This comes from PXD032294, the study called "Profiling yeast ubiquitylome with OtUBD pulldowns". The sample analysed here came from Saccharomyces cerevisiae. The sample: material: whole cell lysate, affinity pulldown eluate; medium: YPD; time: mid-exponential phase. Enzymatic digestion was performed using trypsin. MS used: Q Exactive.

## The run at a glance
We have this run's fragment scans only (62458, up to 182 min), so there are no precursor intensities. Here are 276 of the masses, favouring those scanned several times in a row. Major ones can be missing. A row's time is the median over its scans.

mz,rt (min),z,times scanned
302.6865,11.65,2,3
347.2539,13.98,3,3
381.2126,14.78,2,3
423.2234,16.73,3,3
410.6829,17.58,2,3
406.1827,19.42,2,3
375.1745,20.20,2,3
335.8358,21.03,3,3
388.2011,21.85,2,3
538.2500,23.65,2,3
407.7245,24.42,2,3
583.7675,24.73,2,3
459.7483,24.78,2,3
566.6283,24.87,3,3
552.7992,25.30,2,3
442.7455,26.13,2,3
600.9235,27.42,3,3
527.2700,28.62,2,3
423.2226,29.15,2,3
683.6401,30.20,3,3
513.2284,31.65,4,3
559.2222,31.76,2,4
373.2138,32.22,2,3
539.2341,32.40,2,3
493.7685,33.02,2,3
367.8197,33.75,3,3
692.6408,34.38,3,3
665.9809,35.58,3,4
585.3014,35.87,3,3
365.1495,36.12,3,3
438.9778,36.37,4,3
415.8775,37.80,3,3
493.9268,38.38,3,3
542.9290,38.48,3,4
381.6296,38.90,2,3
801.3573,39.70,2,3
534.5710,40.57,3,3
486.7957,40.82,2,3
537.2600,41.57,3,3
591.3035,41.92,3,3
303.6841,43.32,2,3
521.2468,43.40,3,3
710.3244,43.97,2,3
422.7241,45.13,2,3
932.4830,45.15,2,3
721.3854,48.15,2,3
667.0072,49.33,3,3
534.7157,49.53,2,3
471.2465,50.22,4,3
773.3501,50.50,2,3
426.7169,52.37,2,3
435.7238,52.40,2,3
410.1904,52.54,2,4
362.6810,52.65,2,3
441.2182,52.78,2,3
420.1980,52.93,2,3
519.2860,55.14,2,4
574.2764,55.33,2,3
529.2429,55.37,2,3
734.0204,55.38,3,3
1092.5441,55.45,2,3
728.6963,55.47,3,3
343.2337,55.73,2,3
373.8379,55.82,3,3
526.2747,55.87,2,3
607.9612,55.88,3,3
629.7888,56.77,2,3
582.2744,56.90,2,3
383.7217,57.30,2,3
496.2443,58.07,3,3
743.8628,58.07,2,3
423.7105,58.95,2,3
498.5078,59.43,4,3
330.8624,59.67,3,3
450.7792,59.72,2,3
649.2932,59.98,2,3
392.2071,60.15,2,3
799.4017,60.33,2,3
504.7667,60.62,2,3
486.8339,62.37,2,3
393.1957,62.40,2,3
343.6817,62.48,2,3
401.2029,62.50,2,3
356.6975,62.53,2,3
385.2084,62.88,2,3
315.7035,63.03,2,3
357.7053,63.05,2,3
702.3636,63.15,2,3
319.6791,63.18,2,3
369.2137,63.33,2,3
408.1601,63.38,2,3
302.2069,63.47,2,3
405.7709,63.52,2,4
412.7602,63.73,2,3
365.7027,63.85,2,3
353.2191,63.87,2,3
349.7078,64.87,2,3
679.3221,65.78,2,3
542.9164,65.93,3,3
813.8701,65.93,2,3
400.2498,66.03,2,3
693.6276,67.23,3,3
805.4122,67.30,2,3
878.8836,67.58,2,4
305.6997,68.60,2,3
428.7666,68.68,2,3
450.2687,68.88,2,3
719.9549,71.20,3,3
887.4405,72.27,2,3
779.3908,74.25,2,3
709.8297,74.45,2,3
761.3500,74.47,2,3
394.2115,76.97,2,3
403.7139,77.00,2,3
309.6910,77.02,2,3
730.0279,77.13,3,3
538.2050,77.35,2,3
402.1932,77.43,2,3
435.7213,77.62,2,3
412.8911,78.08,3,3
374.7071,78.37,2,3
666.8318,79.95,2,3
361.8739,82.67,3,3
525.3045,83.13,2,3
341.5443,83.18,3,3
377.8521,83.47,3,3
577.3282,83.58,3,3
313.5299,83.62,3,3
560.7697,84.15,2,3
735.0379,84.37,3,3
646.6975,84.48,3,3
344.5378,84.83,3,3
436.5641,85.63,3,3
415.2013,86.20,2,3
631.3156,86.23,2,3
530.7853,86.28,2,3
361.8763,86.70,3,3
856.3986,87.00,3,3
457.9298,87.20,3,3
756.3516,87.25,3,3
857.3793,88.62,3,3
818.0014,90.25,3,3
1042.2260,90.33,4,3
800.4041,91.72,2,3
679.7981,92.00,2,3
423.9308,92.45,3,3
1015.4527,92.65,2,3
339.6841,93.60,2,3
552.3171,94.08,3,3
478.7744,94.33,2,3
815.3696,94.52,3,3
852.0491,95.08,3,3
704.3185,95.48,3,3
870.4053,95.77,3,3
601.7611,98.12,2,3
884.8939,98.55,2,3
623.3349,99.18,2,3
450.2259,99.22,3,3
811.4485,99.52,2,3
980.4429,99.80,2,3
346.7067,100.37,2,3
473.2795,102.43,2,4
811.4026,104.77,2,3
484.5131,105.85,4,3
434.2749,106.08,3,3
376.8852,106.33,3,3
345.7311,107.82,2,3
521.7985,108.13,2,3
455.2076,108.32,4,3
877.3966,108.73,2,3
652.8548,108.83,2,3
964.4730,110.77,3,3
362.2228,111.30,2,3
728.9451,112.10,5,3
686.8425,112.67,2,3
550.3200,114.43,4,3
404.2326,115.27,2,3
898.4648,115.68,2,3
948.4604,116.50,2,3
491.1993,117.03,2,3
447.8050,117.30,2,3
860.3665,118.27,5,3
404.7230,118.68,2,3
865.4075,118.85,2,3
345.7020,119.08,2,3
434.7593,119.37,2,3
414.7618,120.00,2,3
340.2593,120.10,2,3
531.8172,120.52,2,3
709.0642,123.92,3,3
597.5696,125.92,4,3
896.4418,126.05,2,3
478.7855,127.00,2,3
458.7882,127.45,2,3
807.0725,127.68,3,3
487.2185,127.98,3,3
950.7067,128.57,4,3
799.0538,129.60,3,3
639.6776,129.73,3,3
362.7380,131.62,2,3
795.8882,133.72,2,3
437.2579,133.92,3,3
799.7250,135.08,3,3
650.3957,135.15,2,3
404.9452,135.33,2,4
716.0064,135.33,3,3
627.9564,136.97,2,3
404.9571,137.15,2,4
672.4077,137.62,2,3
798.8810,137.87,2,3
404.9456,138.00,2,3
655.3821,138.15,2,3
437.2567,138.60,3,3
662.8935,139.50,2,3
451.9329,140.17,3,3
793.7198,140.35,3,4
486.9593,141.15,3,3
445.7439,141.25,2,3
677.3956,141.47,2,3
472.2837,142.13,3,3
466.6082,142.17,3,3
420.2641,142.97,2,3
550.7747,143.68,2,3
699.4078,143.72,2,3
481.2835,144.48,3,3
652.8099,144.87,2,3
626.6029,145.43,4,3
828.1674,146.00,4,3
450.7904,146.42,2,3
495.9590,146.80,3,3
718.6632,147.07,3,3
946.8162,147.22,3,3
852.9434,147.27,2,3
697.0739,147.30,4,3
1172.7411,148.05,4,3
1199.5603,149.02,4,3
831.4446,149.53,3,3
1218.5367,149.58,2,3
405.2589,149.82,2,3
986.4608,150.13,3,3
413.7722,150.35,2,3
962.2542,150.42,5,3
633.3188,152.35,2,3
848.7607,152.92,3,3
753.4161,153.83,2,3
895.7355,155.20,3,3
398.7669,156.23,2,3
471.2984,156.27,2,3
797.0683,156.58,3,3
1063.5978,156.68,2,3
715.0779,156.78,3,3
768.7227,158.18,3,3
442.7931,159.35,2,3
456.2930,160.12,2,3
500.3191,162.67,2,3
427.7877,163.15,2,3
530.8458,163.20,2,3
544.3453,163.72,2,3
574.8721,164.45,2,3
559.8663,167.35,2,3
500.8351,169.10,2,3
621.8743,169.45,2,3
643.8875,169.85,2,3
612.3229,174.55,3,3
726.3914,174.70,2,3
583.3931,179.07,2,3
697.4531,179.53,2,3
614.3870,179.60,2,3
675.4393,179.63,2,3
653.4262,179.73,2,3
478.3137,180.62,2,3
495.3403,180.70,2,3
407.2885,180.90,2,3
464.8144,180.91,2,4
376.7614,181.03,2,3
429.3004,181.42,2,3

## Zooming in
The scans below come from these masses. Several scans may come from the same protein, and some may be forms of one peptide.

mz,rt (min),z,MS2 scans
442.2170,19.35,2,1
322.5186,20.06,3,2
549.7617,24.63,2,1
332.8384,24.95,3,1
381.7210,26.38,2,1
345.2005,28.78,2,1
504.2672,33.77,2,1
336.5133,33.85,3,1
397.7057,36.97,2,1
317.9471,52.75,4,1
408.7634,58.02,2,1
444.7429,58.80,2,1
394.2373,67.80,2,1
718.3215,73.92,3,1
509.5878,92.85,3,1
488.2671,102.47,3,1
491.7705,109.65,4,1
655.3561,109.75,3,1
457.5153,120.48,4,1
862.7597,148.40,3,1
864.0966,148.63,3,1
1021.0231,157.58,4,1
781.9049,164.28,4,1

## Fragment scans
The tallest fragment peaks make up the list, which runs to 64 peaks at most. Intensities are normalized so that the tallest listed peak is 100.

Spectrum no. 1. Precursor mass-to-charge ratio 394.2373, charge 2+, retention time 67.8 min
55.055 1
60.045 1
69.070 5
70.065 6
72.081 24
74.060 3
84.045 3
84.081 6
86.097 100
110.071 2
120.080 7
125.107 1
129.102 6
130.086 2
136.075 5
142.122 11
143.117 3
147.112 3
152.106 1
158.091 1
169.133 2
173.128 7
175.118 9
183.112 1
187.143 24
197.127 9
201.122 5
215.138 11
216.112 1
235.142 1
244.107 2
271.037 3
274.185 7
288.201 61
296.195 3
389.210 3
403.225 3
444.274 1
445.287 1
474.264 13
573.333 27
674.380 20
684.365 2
Explained peaks: 175.118 = y1 | 288.201 = y2 | 403.225 = y3 | 474.264 = y4 | 573.333 = y5 | 674.380 = y6 | 215.138 = b2 | 158.091 = y1-NH3 | 197.127 = b2-H2O | 296.195 = b3-H2O | 187.143 = a2 | 173.128 = int. TV-CO | 183.112 = int. TV-H2O | 201.122 = int. TV | 72.081 = imm(V) | 74.060 = imm(T) | 86.097 = imm(L/I)
Peptide candidates:
#1 ITVADIR, 0.99
Source protein: 25S rRNA (adenine(645)-N(1))-methyltransferase (RRP8, P38961)

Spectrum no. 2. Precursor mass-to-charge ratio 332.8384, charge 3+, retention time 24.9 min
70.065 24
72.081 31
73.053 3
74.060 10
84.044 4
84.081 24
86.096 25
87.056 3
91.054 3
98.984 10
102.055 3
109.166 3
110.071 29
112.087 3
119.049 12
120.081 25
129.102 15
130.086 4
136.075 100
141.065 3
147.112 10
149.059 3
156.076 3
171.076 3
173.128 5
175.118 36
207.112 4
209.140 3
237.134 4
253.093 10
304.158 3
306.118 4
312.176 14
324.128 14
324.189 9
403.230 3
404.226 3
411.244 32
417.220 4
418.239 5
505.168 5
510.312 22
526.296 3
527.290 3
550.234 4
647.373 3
Explained peaks: 175.118 = y1 | 312.176 = y2 | 411.244 = y3 | 510.312 = y4 | 647.373 = y5 | 324.189 = y5(2+) | 417.220 = y7(2+) | 207.112 = a2 | 209.140 = int. HV-CO | 237.134 = int. HV | 253.093 = int. DH | 324.128 = int. ADH | 72.081 = imm(V) | 110.071 = imm(H) | 112.087 = imm(R-NH3) | 136.075 = imm(Y)
Peptide candidates:
#1 YADHVVHR, 0.99
Source protein: Protein SSD1 (SSD1, P24276)

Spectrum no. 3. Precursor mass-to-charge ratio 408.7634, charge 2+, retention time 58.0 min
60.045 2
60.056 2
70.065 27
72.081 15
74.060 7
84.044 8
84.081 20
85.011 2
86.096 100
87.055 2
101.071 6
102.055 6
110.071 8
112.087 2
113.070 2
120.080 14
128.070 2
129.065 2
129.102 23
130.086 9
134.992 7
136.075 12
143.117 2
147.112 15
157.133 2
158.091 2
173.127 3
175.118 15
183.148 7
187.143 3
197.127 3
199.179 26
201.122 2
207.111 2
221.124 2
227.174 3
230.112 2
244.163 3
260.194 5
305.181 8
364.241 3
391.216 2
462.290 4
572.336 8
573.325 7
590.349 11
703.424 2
Explained peaks: 147.112 = y1 | 260.194 = y2 | 462.290 = y4 | 590.349 = y5 | 703.424 = y6 | 227.174 = b2 | 129.102 = y1-H2O | 130.086 = y1-NH3 | 572.336 = y5-H2O | 573.325 = y5-NH3 | 199.179 = a2 | 230.112 = int. QT | 74.060 = imm(T) | 84.044 = imm(Q-NH3) | 84.081 = imm(K-NH3) | 86.096 = imm(L/I) | 101.071 = imm(Q)
Peptide candidates:
#1 LLQTTLK, 0.90
#2 ILQTTIK, 0.05
I/L variants: identical fragment masses.
Source protein: Mediator of RNA polymerase II transcription subunit 5 (NUT1, P53114) (or a close relative)

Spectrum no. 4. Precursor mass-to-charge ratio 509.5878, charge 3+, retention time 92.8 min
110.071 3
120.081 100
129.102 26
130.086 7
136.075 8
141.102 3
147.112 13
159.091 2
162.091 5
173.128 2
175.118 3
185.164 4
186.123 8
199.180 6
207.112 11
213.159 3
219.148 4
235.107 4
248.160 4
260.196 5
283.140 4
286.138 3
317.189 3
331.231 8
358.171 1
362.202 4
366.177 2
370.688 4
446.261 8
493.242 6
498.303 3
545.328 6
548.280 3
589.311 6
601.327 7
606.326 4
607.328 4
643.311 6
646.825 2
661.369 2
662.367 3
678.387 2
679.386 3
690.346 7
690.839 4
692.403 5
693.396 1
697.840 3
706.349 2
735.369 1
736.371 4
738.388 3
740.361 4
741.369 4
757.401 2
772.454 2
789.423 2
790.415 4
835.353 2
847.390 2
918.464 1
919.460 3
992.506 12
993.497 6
Explained peaks: 147.112 = y1 | 260.196 = y2 | 331.231 = y3 | 446.261 = y4 | 545.328 = y5 | 692.403 = y6 | 992.506 = y9 | 589.311 = y11(2+) | 646.825 = y12(2+) | 690.346 = y13(2+) | 235.107 = b2 | 835.353 = b8 | 129.102 = y1-H2O | 130.086 = y1-NH3 | 918.464 = y8-NH3 | 207.112 = a2 | 186.123 = int. GK | 286.138 = int. VDA | 358.171 = int. DGKG | 120.081 = imm(F)
Peptide candidates:
#1 FSDGKGNEFVDALK, 0.99
Source protein: 25S rRNA (adenine(645)-N(1))-methyltransferase (RRP8, P38961)

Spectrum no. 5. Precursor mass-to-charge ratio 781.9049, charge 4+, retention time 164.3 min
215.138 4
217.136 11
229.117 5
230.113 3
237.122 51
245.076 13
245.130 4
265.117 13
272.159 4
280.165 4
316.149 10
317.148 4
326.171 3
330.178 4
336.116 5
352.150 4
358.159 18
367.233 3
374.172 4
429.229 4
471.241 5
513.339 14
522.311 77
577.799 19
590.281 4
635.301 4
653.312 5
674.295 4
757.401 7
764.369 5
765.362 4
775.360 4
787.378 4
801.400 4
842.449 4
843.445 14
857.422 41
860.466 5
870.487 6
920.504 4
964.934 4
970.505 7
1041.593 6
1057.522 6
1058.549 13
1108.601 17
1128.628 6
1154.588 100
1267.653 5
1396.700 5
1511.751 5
Explained peaks: 522.311 = y4 | 857.422 = y7 | 970.505 = y8 | 1154.588 = y10 | 577.799 = y10(2+) | 1511.751 = y13 | 265.117 = b2 | 352.150 = b3 | 653.312 = b6 | 635.301 = b6-H2O | 237.122 = a2 | 215.138 = int. TI | 229.117 = int. LD | 230.113 = int. TQ | 245.076 = int. DE | 272.159 = int. LSA | 336.116 = int. GYD | 358.159 = int. LDE | 471.241 = int. LDEI
Peptide candidates:
#1 TYSSTIFLSAISTQLDEIPSIGYDPHLR, 0.90
Source protein: Eukaryotic translation initiation factor 3 subunit A (RPG1, P38249)

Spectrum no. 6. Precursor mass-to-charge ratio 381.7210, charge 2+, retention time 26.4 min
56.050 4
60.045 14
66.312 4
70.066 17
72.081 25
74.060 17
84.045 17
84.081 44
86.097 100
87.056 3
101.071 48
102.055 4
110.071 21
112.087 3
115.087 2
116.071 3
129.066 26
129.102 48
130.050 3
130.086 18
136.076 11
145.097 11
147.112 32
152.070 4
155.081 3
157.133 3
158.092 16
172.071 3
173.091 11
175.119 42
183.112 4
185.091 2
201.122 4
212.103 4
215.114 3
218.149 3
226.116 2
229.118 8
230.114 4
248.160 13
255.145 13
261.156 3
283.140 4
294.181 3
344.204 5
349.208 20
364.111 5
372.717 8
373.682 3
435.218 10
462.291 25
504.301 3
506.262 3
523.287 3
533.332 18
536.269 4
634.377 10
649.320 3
Explained peaks: 147.112 = y1 | 248.160 = y2 | 349.208 = y3 | 462.291 = y4 | 533.332 = y5 | 634.377 = y6 | 129.066 = b2 | 230.114 = b3 | 129.102 = y1-H2O | 130.086 = y1-NH3 | 344.204 = y7-H2O(2+) | 212.103 = b3-H2O | 283.140 = b4-H2O | 101.071 = a2 | 372.717 = prec-H2O(2+) | 145.097 = int. AT-CO | 155.081 = int. AT-H2O | 173.091 = int. AT | 74.060 = imm(T) | 84.081 = imm(K-NH3) | 86.097 = imm(L/I)
Peptide candidates:
#1 GATAITTK, 0.99
Source protein: Aspartokinase (HOM3, P10869)

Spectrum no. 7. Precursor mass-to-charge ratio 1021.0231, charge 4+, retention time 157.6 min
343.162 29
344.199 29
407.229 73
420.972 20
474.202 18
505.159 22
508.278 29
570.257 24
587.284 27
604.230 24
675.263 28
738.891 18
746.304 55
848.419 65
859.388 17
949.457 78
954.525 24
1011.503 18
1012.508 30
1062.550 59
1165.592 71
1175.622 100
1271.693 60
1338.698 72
Explained peaks: 407.229 = y3 | 508.278 = y4 | 848.419 = y8 | 949.457 = y9 | 1062.550 = y10 | 1175.622 = y11 | 344.199 = b3 | 587.284 = b5 | 1338.698 = b12 | 570.257 = b5-NH3 | 738.891 = b13-H2O(2+) | 343.162 = int. VEN | 474.202 = int. MVEN
Peptide candidates:
#1 LMVENPPPYILARPNEDNILEWHYIITGPADTPYK picked at isotope +1, 0.85
#2 something else, 0.15
Source protein: Ubiquitin-conjugating enzyme E2 6 (UBC6, P33296)

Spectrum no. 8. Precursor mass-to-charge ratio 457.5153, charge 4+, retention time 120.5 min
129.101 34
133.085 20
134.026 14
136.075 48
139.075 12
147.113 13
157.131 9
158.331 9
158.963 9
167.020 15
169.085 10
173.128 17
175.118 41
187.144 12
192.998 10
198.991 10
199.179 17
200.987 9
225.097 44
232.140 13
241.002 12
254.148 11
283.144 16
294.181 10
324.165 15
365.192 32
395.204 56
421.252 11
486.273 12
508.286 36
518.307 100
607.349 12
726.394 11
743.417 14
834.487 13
Explained peaks: 175.118 = y1 | 421.252 = y3 | 518.307 = y4 | 743.417 = y6 | 225.097 = b2 | 324.165 = b3 | 395.204 = b4 | 508.286 = b5 | 607.349 = b6 | 834.487 = b8 | 486.273 = b9(2+) | 726.394 = y6-NH3 | 365.192 = int. INH
Peptide candidates:
#1 SHVALVINHLPQPFVR, 0.99
Source protein: Transcription factor PDR1 (PDR1, P12383)

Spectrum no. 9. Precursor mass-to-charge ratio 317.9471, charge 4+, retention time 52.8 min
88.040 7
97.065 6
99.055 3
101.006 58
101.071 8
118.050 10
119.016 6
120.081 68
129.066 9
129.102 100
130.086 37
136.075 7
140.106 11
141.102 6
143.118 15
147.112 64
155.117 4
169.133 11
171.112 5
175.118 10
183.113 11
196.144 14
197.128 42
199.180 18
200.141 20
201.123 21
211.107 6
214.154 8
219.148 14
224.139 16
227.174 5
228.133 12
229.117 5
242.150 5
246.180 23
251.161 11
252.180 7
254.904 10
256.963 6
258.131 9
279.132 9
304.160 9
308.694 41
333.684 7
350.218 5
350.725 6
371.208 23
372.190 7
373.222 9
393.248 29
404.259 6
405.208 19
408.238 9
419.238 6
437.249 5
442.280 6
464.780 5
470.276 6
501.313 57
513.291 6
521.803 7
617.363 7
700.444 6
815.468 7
Explained peaks: 147.112 = y1 | 404.259 = y3 | 501.313 = y4 | 251.161 = y4(2+) | 700.444 = y6 | 350.725 = y6(2+) | 815.468 = y7 | 408.238 = y7(2+) | 464.780 = y8(2+) | 521.803 = y9(2+) | 227.174 = b2 | 129.102 = y1-H2O | 130.086 = y1-NH3 | 513.291 = y9-NH3(2+) | 199.180 = a2 | 88.040 = imm(D)
Peptide candidates:
#1 LLNLDAKPTRK, 0.99
Source protein: Eukaryotic translation initiation factor 3 subunit A (RPG1, P38249)

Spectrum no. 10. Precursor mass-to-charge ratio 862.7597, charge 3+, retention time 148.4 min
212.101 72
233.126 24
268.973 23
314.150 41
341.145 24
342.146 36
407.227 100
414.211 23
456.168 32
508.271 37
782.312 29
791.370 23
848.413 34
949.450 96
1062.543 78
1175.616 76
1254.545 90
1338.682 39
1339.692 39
Explained peaks: 407.227 = y3 | 508.271 = y4 | 791.370 = y7 | 848.413 = y8 | 949.450 = y9 | 1062.543 = y10 | 1175.616 = y11 | 1338.682 = y12 | 212.101 = b2 | 341.145 = b3 | 456.168 = b4 | 414.211 = int. HYI | 1339.692 = y12 M+1
Peptide candidates:
#1 PNEDNILEWHYIITGPADTPYK, 0.90
Source protein: Ubiquitin-conjugating enzyme E2 6 (UBC6, P33296)

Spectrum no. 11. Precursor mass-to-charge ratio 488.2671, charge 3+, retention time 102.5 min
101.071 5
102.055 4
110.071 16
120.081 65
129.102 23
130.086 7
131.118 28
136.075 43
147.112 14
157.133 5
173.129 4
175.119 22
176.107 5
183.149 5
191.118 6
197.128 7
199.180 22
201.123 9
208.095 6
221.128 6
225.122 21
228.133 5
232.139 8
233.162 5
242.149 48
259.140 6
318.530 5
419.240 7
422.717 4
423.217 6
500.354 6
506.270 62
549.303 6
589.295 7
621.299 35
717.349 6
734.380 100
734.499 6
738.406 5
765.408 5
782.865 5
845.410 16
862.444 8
Explained peaks: no assignments
Peptide candidates: unidentified

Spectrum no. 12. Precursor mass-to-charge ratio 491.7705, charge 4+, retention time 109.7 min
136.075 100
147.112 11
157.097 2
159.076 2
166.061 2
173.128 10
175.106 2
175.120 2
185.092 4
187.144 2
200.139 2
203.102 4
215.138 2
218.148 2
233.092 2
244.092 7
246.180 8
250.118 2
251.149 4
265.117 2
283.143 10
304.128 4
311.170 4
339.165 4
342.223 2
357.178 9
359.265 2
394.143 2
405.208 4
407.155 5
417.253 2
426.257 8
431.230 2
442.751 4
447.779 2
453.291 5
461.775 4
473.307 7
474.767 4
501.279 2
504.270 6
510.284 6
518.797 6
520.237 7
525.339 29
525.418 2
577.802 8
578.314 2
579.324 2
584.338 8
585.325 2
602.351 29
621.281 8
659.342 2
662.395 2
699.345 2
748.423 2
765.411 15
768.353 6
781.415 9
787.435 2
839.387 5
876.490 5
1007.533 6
Explained peaks: 147.112 = y1 | 246.180 = y2 | 359.265 = y3 | 473.307 = y4 | 602.351 = y5 | 765.411 = y6 | 453.291 = b4 | 426.257 = b8(2+) | 461.775 = b9(2+) | 518.797 = b10(2+) | 584.338 = y5-H2O | 585.325 = y5-NH3 | 699.345 = y12-NH3(2+) | 417.253 = b8-H2O(2+) | 510.284 = b10-NH3(2+) | 157.097 = int. PS-CO | 185.092 = int. PS | 187.144 = int. TL-CO | 215.138 = int. TL | 244.092 = int. EN | 339.165 = int. ENL-H2O | 357.178 = int. ENL | 407.155 = int. YEN | 520.237 = int. YENL | 136.075 = imm(Y)
Peptide candidates:
#1 RAPKPSTLANYYENLVK, 0.99
Source protein: Eukaryotic translation initiation factor 3 subunit A (RPG1, P38249)
Apparently also in the isolation window: GTYFMDVHPPLAK/3 at m/z 492.58, with 159.076 = b2 | 218.148 = y2 | 525.339 = y5 | 662.395 = y6 | 876.490 = y8 | 1007.533 = y9

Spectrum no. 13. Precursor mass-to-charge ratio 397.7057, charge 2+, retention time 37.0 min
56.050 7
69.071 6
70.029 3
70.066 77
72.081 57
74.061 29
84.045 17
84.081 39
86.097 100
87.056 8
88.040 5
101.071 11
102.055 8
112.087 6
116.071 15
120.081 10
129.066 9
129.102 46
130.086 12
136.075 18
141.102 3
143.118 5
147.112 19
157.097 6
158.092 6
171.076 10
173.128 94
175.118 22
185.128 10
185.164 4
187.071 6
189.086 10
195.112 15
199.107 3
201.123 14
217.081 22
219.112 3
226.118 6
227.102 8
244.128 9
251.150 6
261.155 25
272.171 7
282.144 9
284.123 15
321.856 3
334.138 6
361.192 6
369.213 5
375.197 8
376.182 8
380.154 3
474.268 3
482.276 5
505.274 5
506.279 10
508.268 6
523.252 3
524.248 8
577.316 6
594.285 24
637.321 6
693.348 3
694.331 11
Explained peaks: 147.112 = y1 | 261.155 = y2 | 376.182 = y3 | 523.252 = y4 | 594.285 = y5 | 693.348 = y6 | 201.123 = b2 | 129.102 = y1-H2O | 130.086 = y1-NH3 | 244.128 = y2-NH3 | 74.061 = a1 | 173.128 = a2 | 334.138 = int. AFD | 72.081 = imm(V) | 84.081 = imm(K-NH3) | 87.056 = imm(N) | 88.040 = imm(D) | 120.081 = imm(F)
Peptide candidates:
#1 TVAFDNK, 0.99
Source protein: 25S rRNA (adenine(645)-N(1))-methyltransferase (RRP8, P38961)

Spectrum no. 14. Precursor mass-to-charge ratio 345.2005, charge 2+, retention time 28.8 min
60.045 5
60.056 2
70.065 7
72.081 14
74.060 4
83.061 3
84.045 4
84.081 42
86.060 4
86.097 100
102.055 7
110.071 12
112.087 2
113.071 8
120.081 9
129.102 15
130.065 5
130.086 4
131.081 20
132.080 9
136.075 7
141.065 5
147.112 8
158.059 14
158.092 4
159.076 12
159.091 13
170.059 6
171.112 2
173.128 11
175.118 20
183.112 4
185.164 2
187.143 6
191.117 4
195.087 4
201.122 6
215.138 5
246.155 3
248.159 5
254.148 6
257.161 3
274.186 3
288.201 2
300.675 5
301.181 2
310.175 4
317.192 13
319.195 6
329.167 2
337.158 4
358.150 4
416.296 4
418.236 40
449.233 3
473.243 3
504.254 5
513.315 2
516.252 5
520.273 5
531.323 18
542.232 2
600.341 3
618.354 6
Explained peaks: 175.118 = y1 | 246.155 = y2 | 317.192 = y3 | 418.236 = y4 | 531.323 = y5 | 618.354 = y6 | 159.076 = b2 | 158.092 = y1-NH3 | 513.315 = y5-H2O | 257.161 = y5-H2O(2+) | 600.341 = y6-H2O | 300.675 = y6-H2O(2+) | 141.065 = b2-H2O | 254.148 = b3-H2O | 131.081 = a2 | 173.128 = int. SL-CO | 183.112 = int. SL-H2O | 187.143 = int. LT-CO | 201.122 = int. SL | 215.138 = int. LT | 60.045 = imm(S) | 74.060 = imm(T) | 86.097 = imm(L/I) | 112.087 = imm(R-NH3)
Peptide candidates:
#1 ASLTAAR, 0.99
Source protein: 26S proteasome regulatory subunit RPN6 (RPN6, Q12377)

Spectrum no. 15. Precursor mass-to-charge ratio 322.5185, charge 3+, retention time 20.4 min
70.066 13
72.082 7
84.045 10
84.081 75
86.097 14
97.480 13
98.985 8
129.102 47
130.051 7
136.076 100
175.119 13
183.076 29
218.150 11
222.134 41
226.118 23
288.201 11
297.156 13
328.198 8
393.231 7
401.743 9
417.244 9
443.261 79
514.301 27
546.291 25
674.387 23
Explained peaks: 175.119 = y1 | 288.201 = y2 | 417.244 = y3 | 546.291 = y4 | 674.387 = y5 | 401.743 = y6(2+) | 393.231 = y6-NH3(2+) | 84.045 = imm(E-H2O) | 84.081 = imm(K-NH3) | 86.097 = imm(L/I) | 136.076 = imm(Y)
Peptide candidates:
#1 YKKEEIR, 0.99
Source protein: Altered inheritance of mitochondria protein 20 (AIM20, P40451)

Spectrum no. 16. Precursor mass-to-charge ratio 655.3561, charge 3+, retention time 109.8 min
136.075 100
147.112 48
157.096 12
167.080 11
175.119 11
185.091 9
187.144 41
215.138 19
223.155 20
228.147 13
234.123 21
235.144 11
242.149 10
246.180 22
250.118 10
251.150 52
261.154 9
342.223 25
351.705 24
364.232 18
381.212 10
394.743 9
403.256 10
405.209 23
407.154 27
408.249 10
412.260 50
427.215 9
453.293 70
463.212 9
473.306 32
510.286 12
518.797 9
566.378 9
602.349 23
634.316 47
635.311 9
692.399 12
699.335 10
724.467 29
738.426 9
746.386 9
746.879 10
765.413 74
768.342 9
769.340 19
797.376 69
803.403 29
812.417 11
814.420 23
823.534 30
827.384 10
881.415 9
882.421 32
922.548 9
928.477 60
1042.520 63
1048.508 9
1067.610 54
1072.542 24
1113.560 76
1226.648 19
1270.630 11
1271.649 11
Same neutral mass as scan 12, in a different charge state and at about the same time. The peaks in common include scan 12's b4, b10(2+), y1, y2, y4, y5 and y6.
Explained peaks: 147.112 = y1 | 246.180 = y2 | 473.306 = y4 | 602.349 = y5 | 765.413 = y6 | 928.477 = y7 | 1042.520 = y8 | 1113.560 = y9 | 1226.648 = y10 | 228.147 = b2 | 453.293 = b4 | 738.426 = b7 | 922.548 = b9 | 518.797 = b10(2+) | 746.386 = b13(2+) | 803.403 = b14(2+) | 510.286 = b10-NH3(2+) | 157.096 = int. PS-CO | 167.080 = int. PS-H2O | 185.091 = int. PS | 187.144 = int. TL-CO | 215.138 = int. TL | 407.154 = int. YEN | 136.075 = imm(Y)
Peptide candidates:
#1 RAPKPSTLANYYENLVK, 0.99
Source protein: Eukaryotic translation initiation factor 3 subunit A (RPG1, P38249)

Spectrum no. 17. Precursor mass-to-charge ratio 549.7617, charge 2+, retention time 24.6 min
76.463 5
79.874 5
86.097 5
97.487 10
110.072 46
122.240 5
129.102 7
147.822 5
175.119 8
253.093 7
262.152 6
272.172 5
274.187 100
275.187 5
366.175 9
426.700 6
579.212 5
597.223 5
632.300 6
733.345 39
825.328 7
Explained peaks: 175.119 = y1 | 274.187 = y2 | 632.300 = y5 | 733.345 = y6 | 366.175 = b3 | 825.328 = b7 | 426.700 = y7-H2O(2+) | 253.093 = int. DH | 86.097 = imm(L/I) | 110.072 = imm(H)
Peptide candidates:
#1 LDHTENDVR, 0.99
Source protein: Protein disulfide-isomerase (PDI1, P17967)

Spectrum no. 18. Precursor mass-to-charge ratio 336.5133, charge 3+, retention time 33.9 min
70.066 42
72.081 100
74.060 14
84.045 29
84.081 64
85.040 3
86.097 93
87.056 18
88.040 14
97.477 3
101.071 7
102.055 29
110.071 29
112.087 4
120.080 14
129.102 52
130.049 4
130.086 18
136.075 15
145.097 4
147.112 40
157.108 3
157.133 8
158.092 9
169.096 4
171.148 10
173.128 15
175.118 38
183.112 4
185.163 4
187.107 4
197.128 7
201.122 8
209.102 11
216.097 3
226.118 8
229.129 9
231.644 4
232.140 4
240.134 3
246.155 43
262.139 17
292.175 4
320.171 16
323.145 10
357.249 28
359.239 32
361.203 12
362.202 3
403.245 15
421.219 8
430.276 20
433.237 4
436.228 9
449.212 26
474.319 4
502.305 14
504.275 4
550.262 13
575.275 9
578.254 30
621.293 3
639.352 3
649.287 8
Explained peaks: 175.118 = y1 | 246.155 = y2 | 359.239 = y3 | 430.276 = y4 | 320.171 = b2 | 449.212 = b3 | 578.254 = b4 | 649.287 = b5 | 157.108 = y1-H2O | 158.092 = y1-NH3 | 229.129 = y2-NH3 | 292.175 = a2 | 421.219 = a3 | 550.262 = a4 | 621.293 = a5 | 84.045 = imm(E-H2O) | 86.097 = imm(L/I) | 102.055 = imm(E) | 112.087 = imm(R-NH3) | 136.075 = imm(Y)
Peptide candidates:
#1 RYEEAIAR, 0.99
Source protein: Eukaryotic translation initiation factor 3 subunit A (RPG1, P38249)

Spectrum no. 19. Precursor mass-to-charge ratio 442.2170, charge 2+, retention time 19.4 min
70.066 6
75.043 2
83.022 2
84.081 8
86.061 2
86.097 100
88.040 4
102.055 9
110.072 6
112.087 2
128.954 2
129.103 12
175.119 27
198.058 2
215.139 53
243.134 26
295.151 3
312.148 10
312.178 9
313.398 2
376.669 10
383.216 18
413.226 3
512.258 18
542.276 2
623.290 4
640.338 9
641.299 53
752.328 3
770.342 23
Explained peaks: 175.119 = y1 | 312.178 = y2 | 383.216 = y3 | 512.258 = y4 | 641.299 = y5 | 770.342 = y6 | 243.134 = b2 | 295.151 = y2-NH3 | 623.290 = y5-H2O | 312.148 = y5-H2O(2+) | 752.328 = y6-H2O | 376.669 = y6-H2O(2+) | 215.139 = a2 | 86.097 = imm(L/I) | 102.055 = imm(E) | 110.072 = imm(H) | 112.087 = imm(R-NH3)
Peptide candidates:
#1 LEEEAHR, 0.99
Source protein: Eukaryotic translation initiation factor 3 subunit A (RPG1, P38249)

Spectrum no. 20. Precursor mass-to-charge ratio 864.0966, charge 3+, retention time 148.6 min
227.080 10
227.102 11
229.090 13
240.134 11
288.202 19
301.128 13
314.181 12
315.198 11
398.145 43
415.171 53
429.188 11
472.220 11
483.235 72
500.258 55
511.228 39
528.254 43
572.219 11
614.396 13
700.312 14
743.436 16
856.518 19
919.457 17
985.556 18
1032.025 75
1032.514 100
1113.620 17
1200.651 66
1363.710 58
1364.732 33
Explained peaks: 288.202 = y2 | 614.396 = y5 | 743.436 = y6 | 856.518 = y7 | 985.556 = y8 | 1113.620 = y9 | 1200.651 = y10 | 1363.710 = y11 | 301.128 = b3 | 415.171 = b4 | 528.254 = b5 | 398.145 = b4-NH3 | 511.228 = b5-NH3 | 500.258 = a5 | 227.102 = int. PE | 229.090 = int. GGN | 572.219 = int. PESEE | 700.312 = int. PESEEK
Peptide candidates:
#1 WGGNIPESEEKYSQELEQVVLR, 0.99
Source protein: Retrograde regulation protein 2 (RTG2, P32608)

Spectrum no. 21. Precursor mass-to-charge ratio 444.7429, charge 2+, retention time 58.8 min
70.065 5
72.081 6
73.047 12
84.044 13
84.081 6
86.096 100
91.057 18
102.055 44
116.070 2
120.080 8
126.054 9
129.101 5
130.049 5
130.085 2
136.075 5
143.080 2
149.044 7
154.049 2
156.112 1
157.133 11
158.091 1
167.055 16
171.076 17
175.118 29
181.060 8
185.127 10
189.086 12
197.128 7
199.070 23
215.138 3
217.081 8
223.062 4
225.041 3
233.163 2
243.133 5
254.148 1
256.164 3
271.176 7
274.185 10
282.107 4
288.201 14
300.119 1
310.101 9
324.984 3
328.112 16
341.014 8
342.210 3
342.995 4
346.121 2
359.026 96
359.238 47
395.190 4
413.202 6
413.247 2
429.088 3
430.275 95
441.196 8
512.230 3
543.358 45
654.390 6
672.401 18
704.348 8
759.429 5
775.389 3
Explained peaks: 175.118 = y1 | 288.201 = y2 | 359.238 = y3 | 430.275 = y4 | 543.358 = y5 | 672.401 = y6 | 759.429 = y7 | 217.081 = b2 | 346.121 = b3 | 158.091 = y1-NH3 | 271.176 = y2-NH3 | 342.210 = y3-NH3 | 413.247 = y4-NH3 | 654.390 = y6-H2O | 199.070 = b2-H2O | 328.112 = b3-H2O | 441.196 = b4-H2O | 512.230 = b5-H2O | 102.055 = a1 | 189.086 = a2 | 143.080 = int. AA | 157.133 = int. LA-CO | 185.127 = int. LA | 215.138 = int. EL-CO | 243.133 = int. EL | 256.164 = int. LAA | 84.044 = imm(E-H2O) | 86.096 = imm(L/I)
Peptide candidates:
#1 ESELAAIR, 0.99
Source protein: Eukaryotic translation initiation factor 3 subunit A (RPG1, P38249)

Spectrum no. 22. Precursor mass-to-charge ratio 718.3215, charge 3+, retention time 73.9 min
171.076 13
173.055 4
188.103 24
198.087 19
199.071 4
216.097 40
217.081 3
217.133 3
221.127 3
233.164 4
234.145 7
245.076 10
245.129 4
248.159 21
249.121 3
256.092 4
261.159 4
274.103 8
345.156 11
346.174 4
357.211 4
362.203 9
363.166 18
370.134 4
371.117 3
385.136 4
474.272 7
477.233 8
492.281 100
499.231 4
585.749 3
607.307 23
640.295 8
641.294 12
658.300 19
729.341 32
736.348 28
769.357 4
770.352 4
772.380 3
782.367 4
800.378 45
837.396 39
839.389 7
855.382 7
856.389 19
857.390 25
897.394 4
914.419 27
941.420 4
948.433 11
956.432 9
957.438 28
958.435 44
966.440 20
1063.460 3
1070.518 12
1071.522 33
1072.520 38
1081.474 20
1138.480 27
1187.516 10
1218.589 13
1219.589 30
Explained peaks: 248.159 = y2 | 492.281 = y4 | 607.307 = y5 | 736.348 = y6 | 837.396 = y7 | 966.440 = y8 | 1081.474 = y9 | 1138.480 = y10 | 357.211 = b3 | 658.300 = b6 | 729.341 = b7 | 800.378 = b8 | 914.419 = b9 | 1187.516 = b12 | 474.272 = y4-H2O | 948.433 = y8-H2O | 1063.460 = y9-H2O | 640.295 = b6-H2O | 782.367 = b8-H2O | 897.394 = b9-NH3 | 499.231 = b10-H2O(2+) | 585.749 = b12-NH3(2+) | 772.380 = a8 | 173.055 = int. GD | 188.103 = int. NT-CO | 198.087 = int. NT-H2O | 216.097 = int. NT | 217.081 = int. DE-CO | 217.133 = int. PF-CO | 221.127 = int. FT-CO | 245.076 = int. DE | 245.129 = int. PF | 249.121 = int. FT | 256.092 = int. TGD-H2O | 274.103 = int. TGD | 346.174 = int. PFT
Peptide candidates:
#1 KLDEGDAANTGDETEDPFTK, 0.99
Source protein: Ubiquitin-conjugating enzyme E2 6 (UBC6, P33296)

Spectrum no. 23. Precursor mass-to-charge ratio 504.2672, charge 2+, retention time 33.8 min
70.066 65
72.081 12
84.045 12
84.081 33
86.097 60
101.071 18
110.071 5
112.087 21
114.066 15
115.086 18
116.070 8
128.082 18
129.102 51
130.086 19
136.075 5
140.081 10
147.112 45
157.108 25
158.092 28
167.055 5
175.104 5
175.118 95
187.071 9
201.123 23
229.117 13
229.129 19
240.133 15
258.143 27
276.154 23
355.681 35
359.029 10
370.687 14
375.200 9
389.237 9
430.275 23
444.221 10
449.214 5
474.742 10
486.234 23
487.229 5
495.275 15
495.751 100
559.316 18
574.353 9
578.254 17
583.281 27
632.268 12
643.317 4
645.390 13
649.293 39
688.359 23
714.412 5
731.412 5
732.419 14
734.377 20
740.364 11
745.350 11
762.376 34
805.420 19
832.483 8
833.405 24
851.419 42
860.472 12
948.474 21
Same neutral mass as scan 18, in a different charge state and at about the same time. Recurring here: scan 18's b3, b4, b5, y1 and y4.
Explained peaks: 175.118 = y1 | 430.275 = y4 | 559.316 = y5 | 688.359 = y6 | 851.419 = y7 | 449.214 = b3 | 578.254 = b4 | 649.293 = b5 | 762.376 = b6 | 833.405 = b7 | 157.108 = y1-H2O | 158.092 = y1-NH3 | 229.129 = y2-NH3 | 632.268 = b5-NH3 | 745.350 = b6-NH3 | 734.377 = a6 | 805.420 = a7 | 495.751 = prec-NH3(2+) | 84.045 = imm(E-H2O) | 86.097 = imm(L/I) | 112.087 = imm(R-NH3) | 136.075 = imm(Y)
Peptide candidates:
#1 RYEEAIAR, 0.99
Source protein: Eukaryotic translation initiation factor 3 subunit A (RPG1, P38249)

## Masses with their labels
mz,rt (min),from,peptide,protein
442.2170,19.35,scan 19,LEEEAHR,RPG1
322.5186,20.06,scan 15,YKKEEIR,AIM20
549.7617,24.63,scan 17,LDHTENDVR,PDI1
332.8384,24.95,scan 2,YADHVVHR,SSD1
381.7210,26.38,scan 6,GATAITTK,HOM3
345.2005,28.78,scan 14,ASLTAAR,RPN6
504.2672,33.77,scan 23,RYEEAIAR,RPG1
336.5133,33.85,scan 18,RYEEAIAR,RPG1
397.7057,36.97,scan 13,TVAFDNK,RRP8
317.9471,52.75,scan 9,LLNLDAKPTRK,RPG1
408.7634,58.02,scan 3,LLQTTLK,NUT1 (or a close relative)
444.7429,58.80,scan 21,ESELAAIR,RPG1
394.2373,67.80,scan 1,ITVADIR,RRP8
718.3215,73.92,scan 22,KLDEGDAANTGDETEDPFTK,UBC6
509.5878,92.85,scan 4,FSDGKGNEFVDALK,RRP8
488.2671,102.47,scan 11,no label,-
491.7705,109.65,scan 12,RAPKPSTLANYYENLVK,RPG1
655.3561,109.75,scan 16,RAPKPSTLANYYENLVK,RPG1
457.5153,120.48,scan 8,SHVALVINHLPQPFVR,PDR1
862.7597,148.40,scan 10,PNEDNILEWHYIITGPADTPYK,UBC6
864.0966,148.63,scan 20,WGGNIPESEEKYSQELEQVVLR,RTG2
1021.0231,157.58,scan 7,LMVENPPPYILARPNEDNILEWHYIITGPADTPYK picked at isotope +1,UBC6
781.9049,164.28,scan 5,TYSSTIFLSAISTQLDEIPSIGYDPHLR,RPG1

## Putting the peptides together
- Scans 1, 4 and 13: 3 peptides of 25S rRNA (adenine(645)-N(1))-methyltransferase (RRP8, P38961). These scans cover residues 15-21, 250-256 and 305-318 of its 392 residues.
- Scans 5, 9, 12, 16, 18, 19, 21 and 23: 6 peptides of Eukaryotic translation initiation factor 3 subunit A (RPG1, P38249). These scans cover residues 272-288, 323-350, 354-364, 645-651, 797-804 and 826-833 of its 964 residues.
- Scans 7, 10 and 22: 3 peptides of Ubiquitin-conjugating enzyme E2 6 (UBC6, P33296). These scans cover residues 16-50 and 169-188 of its 250 residues.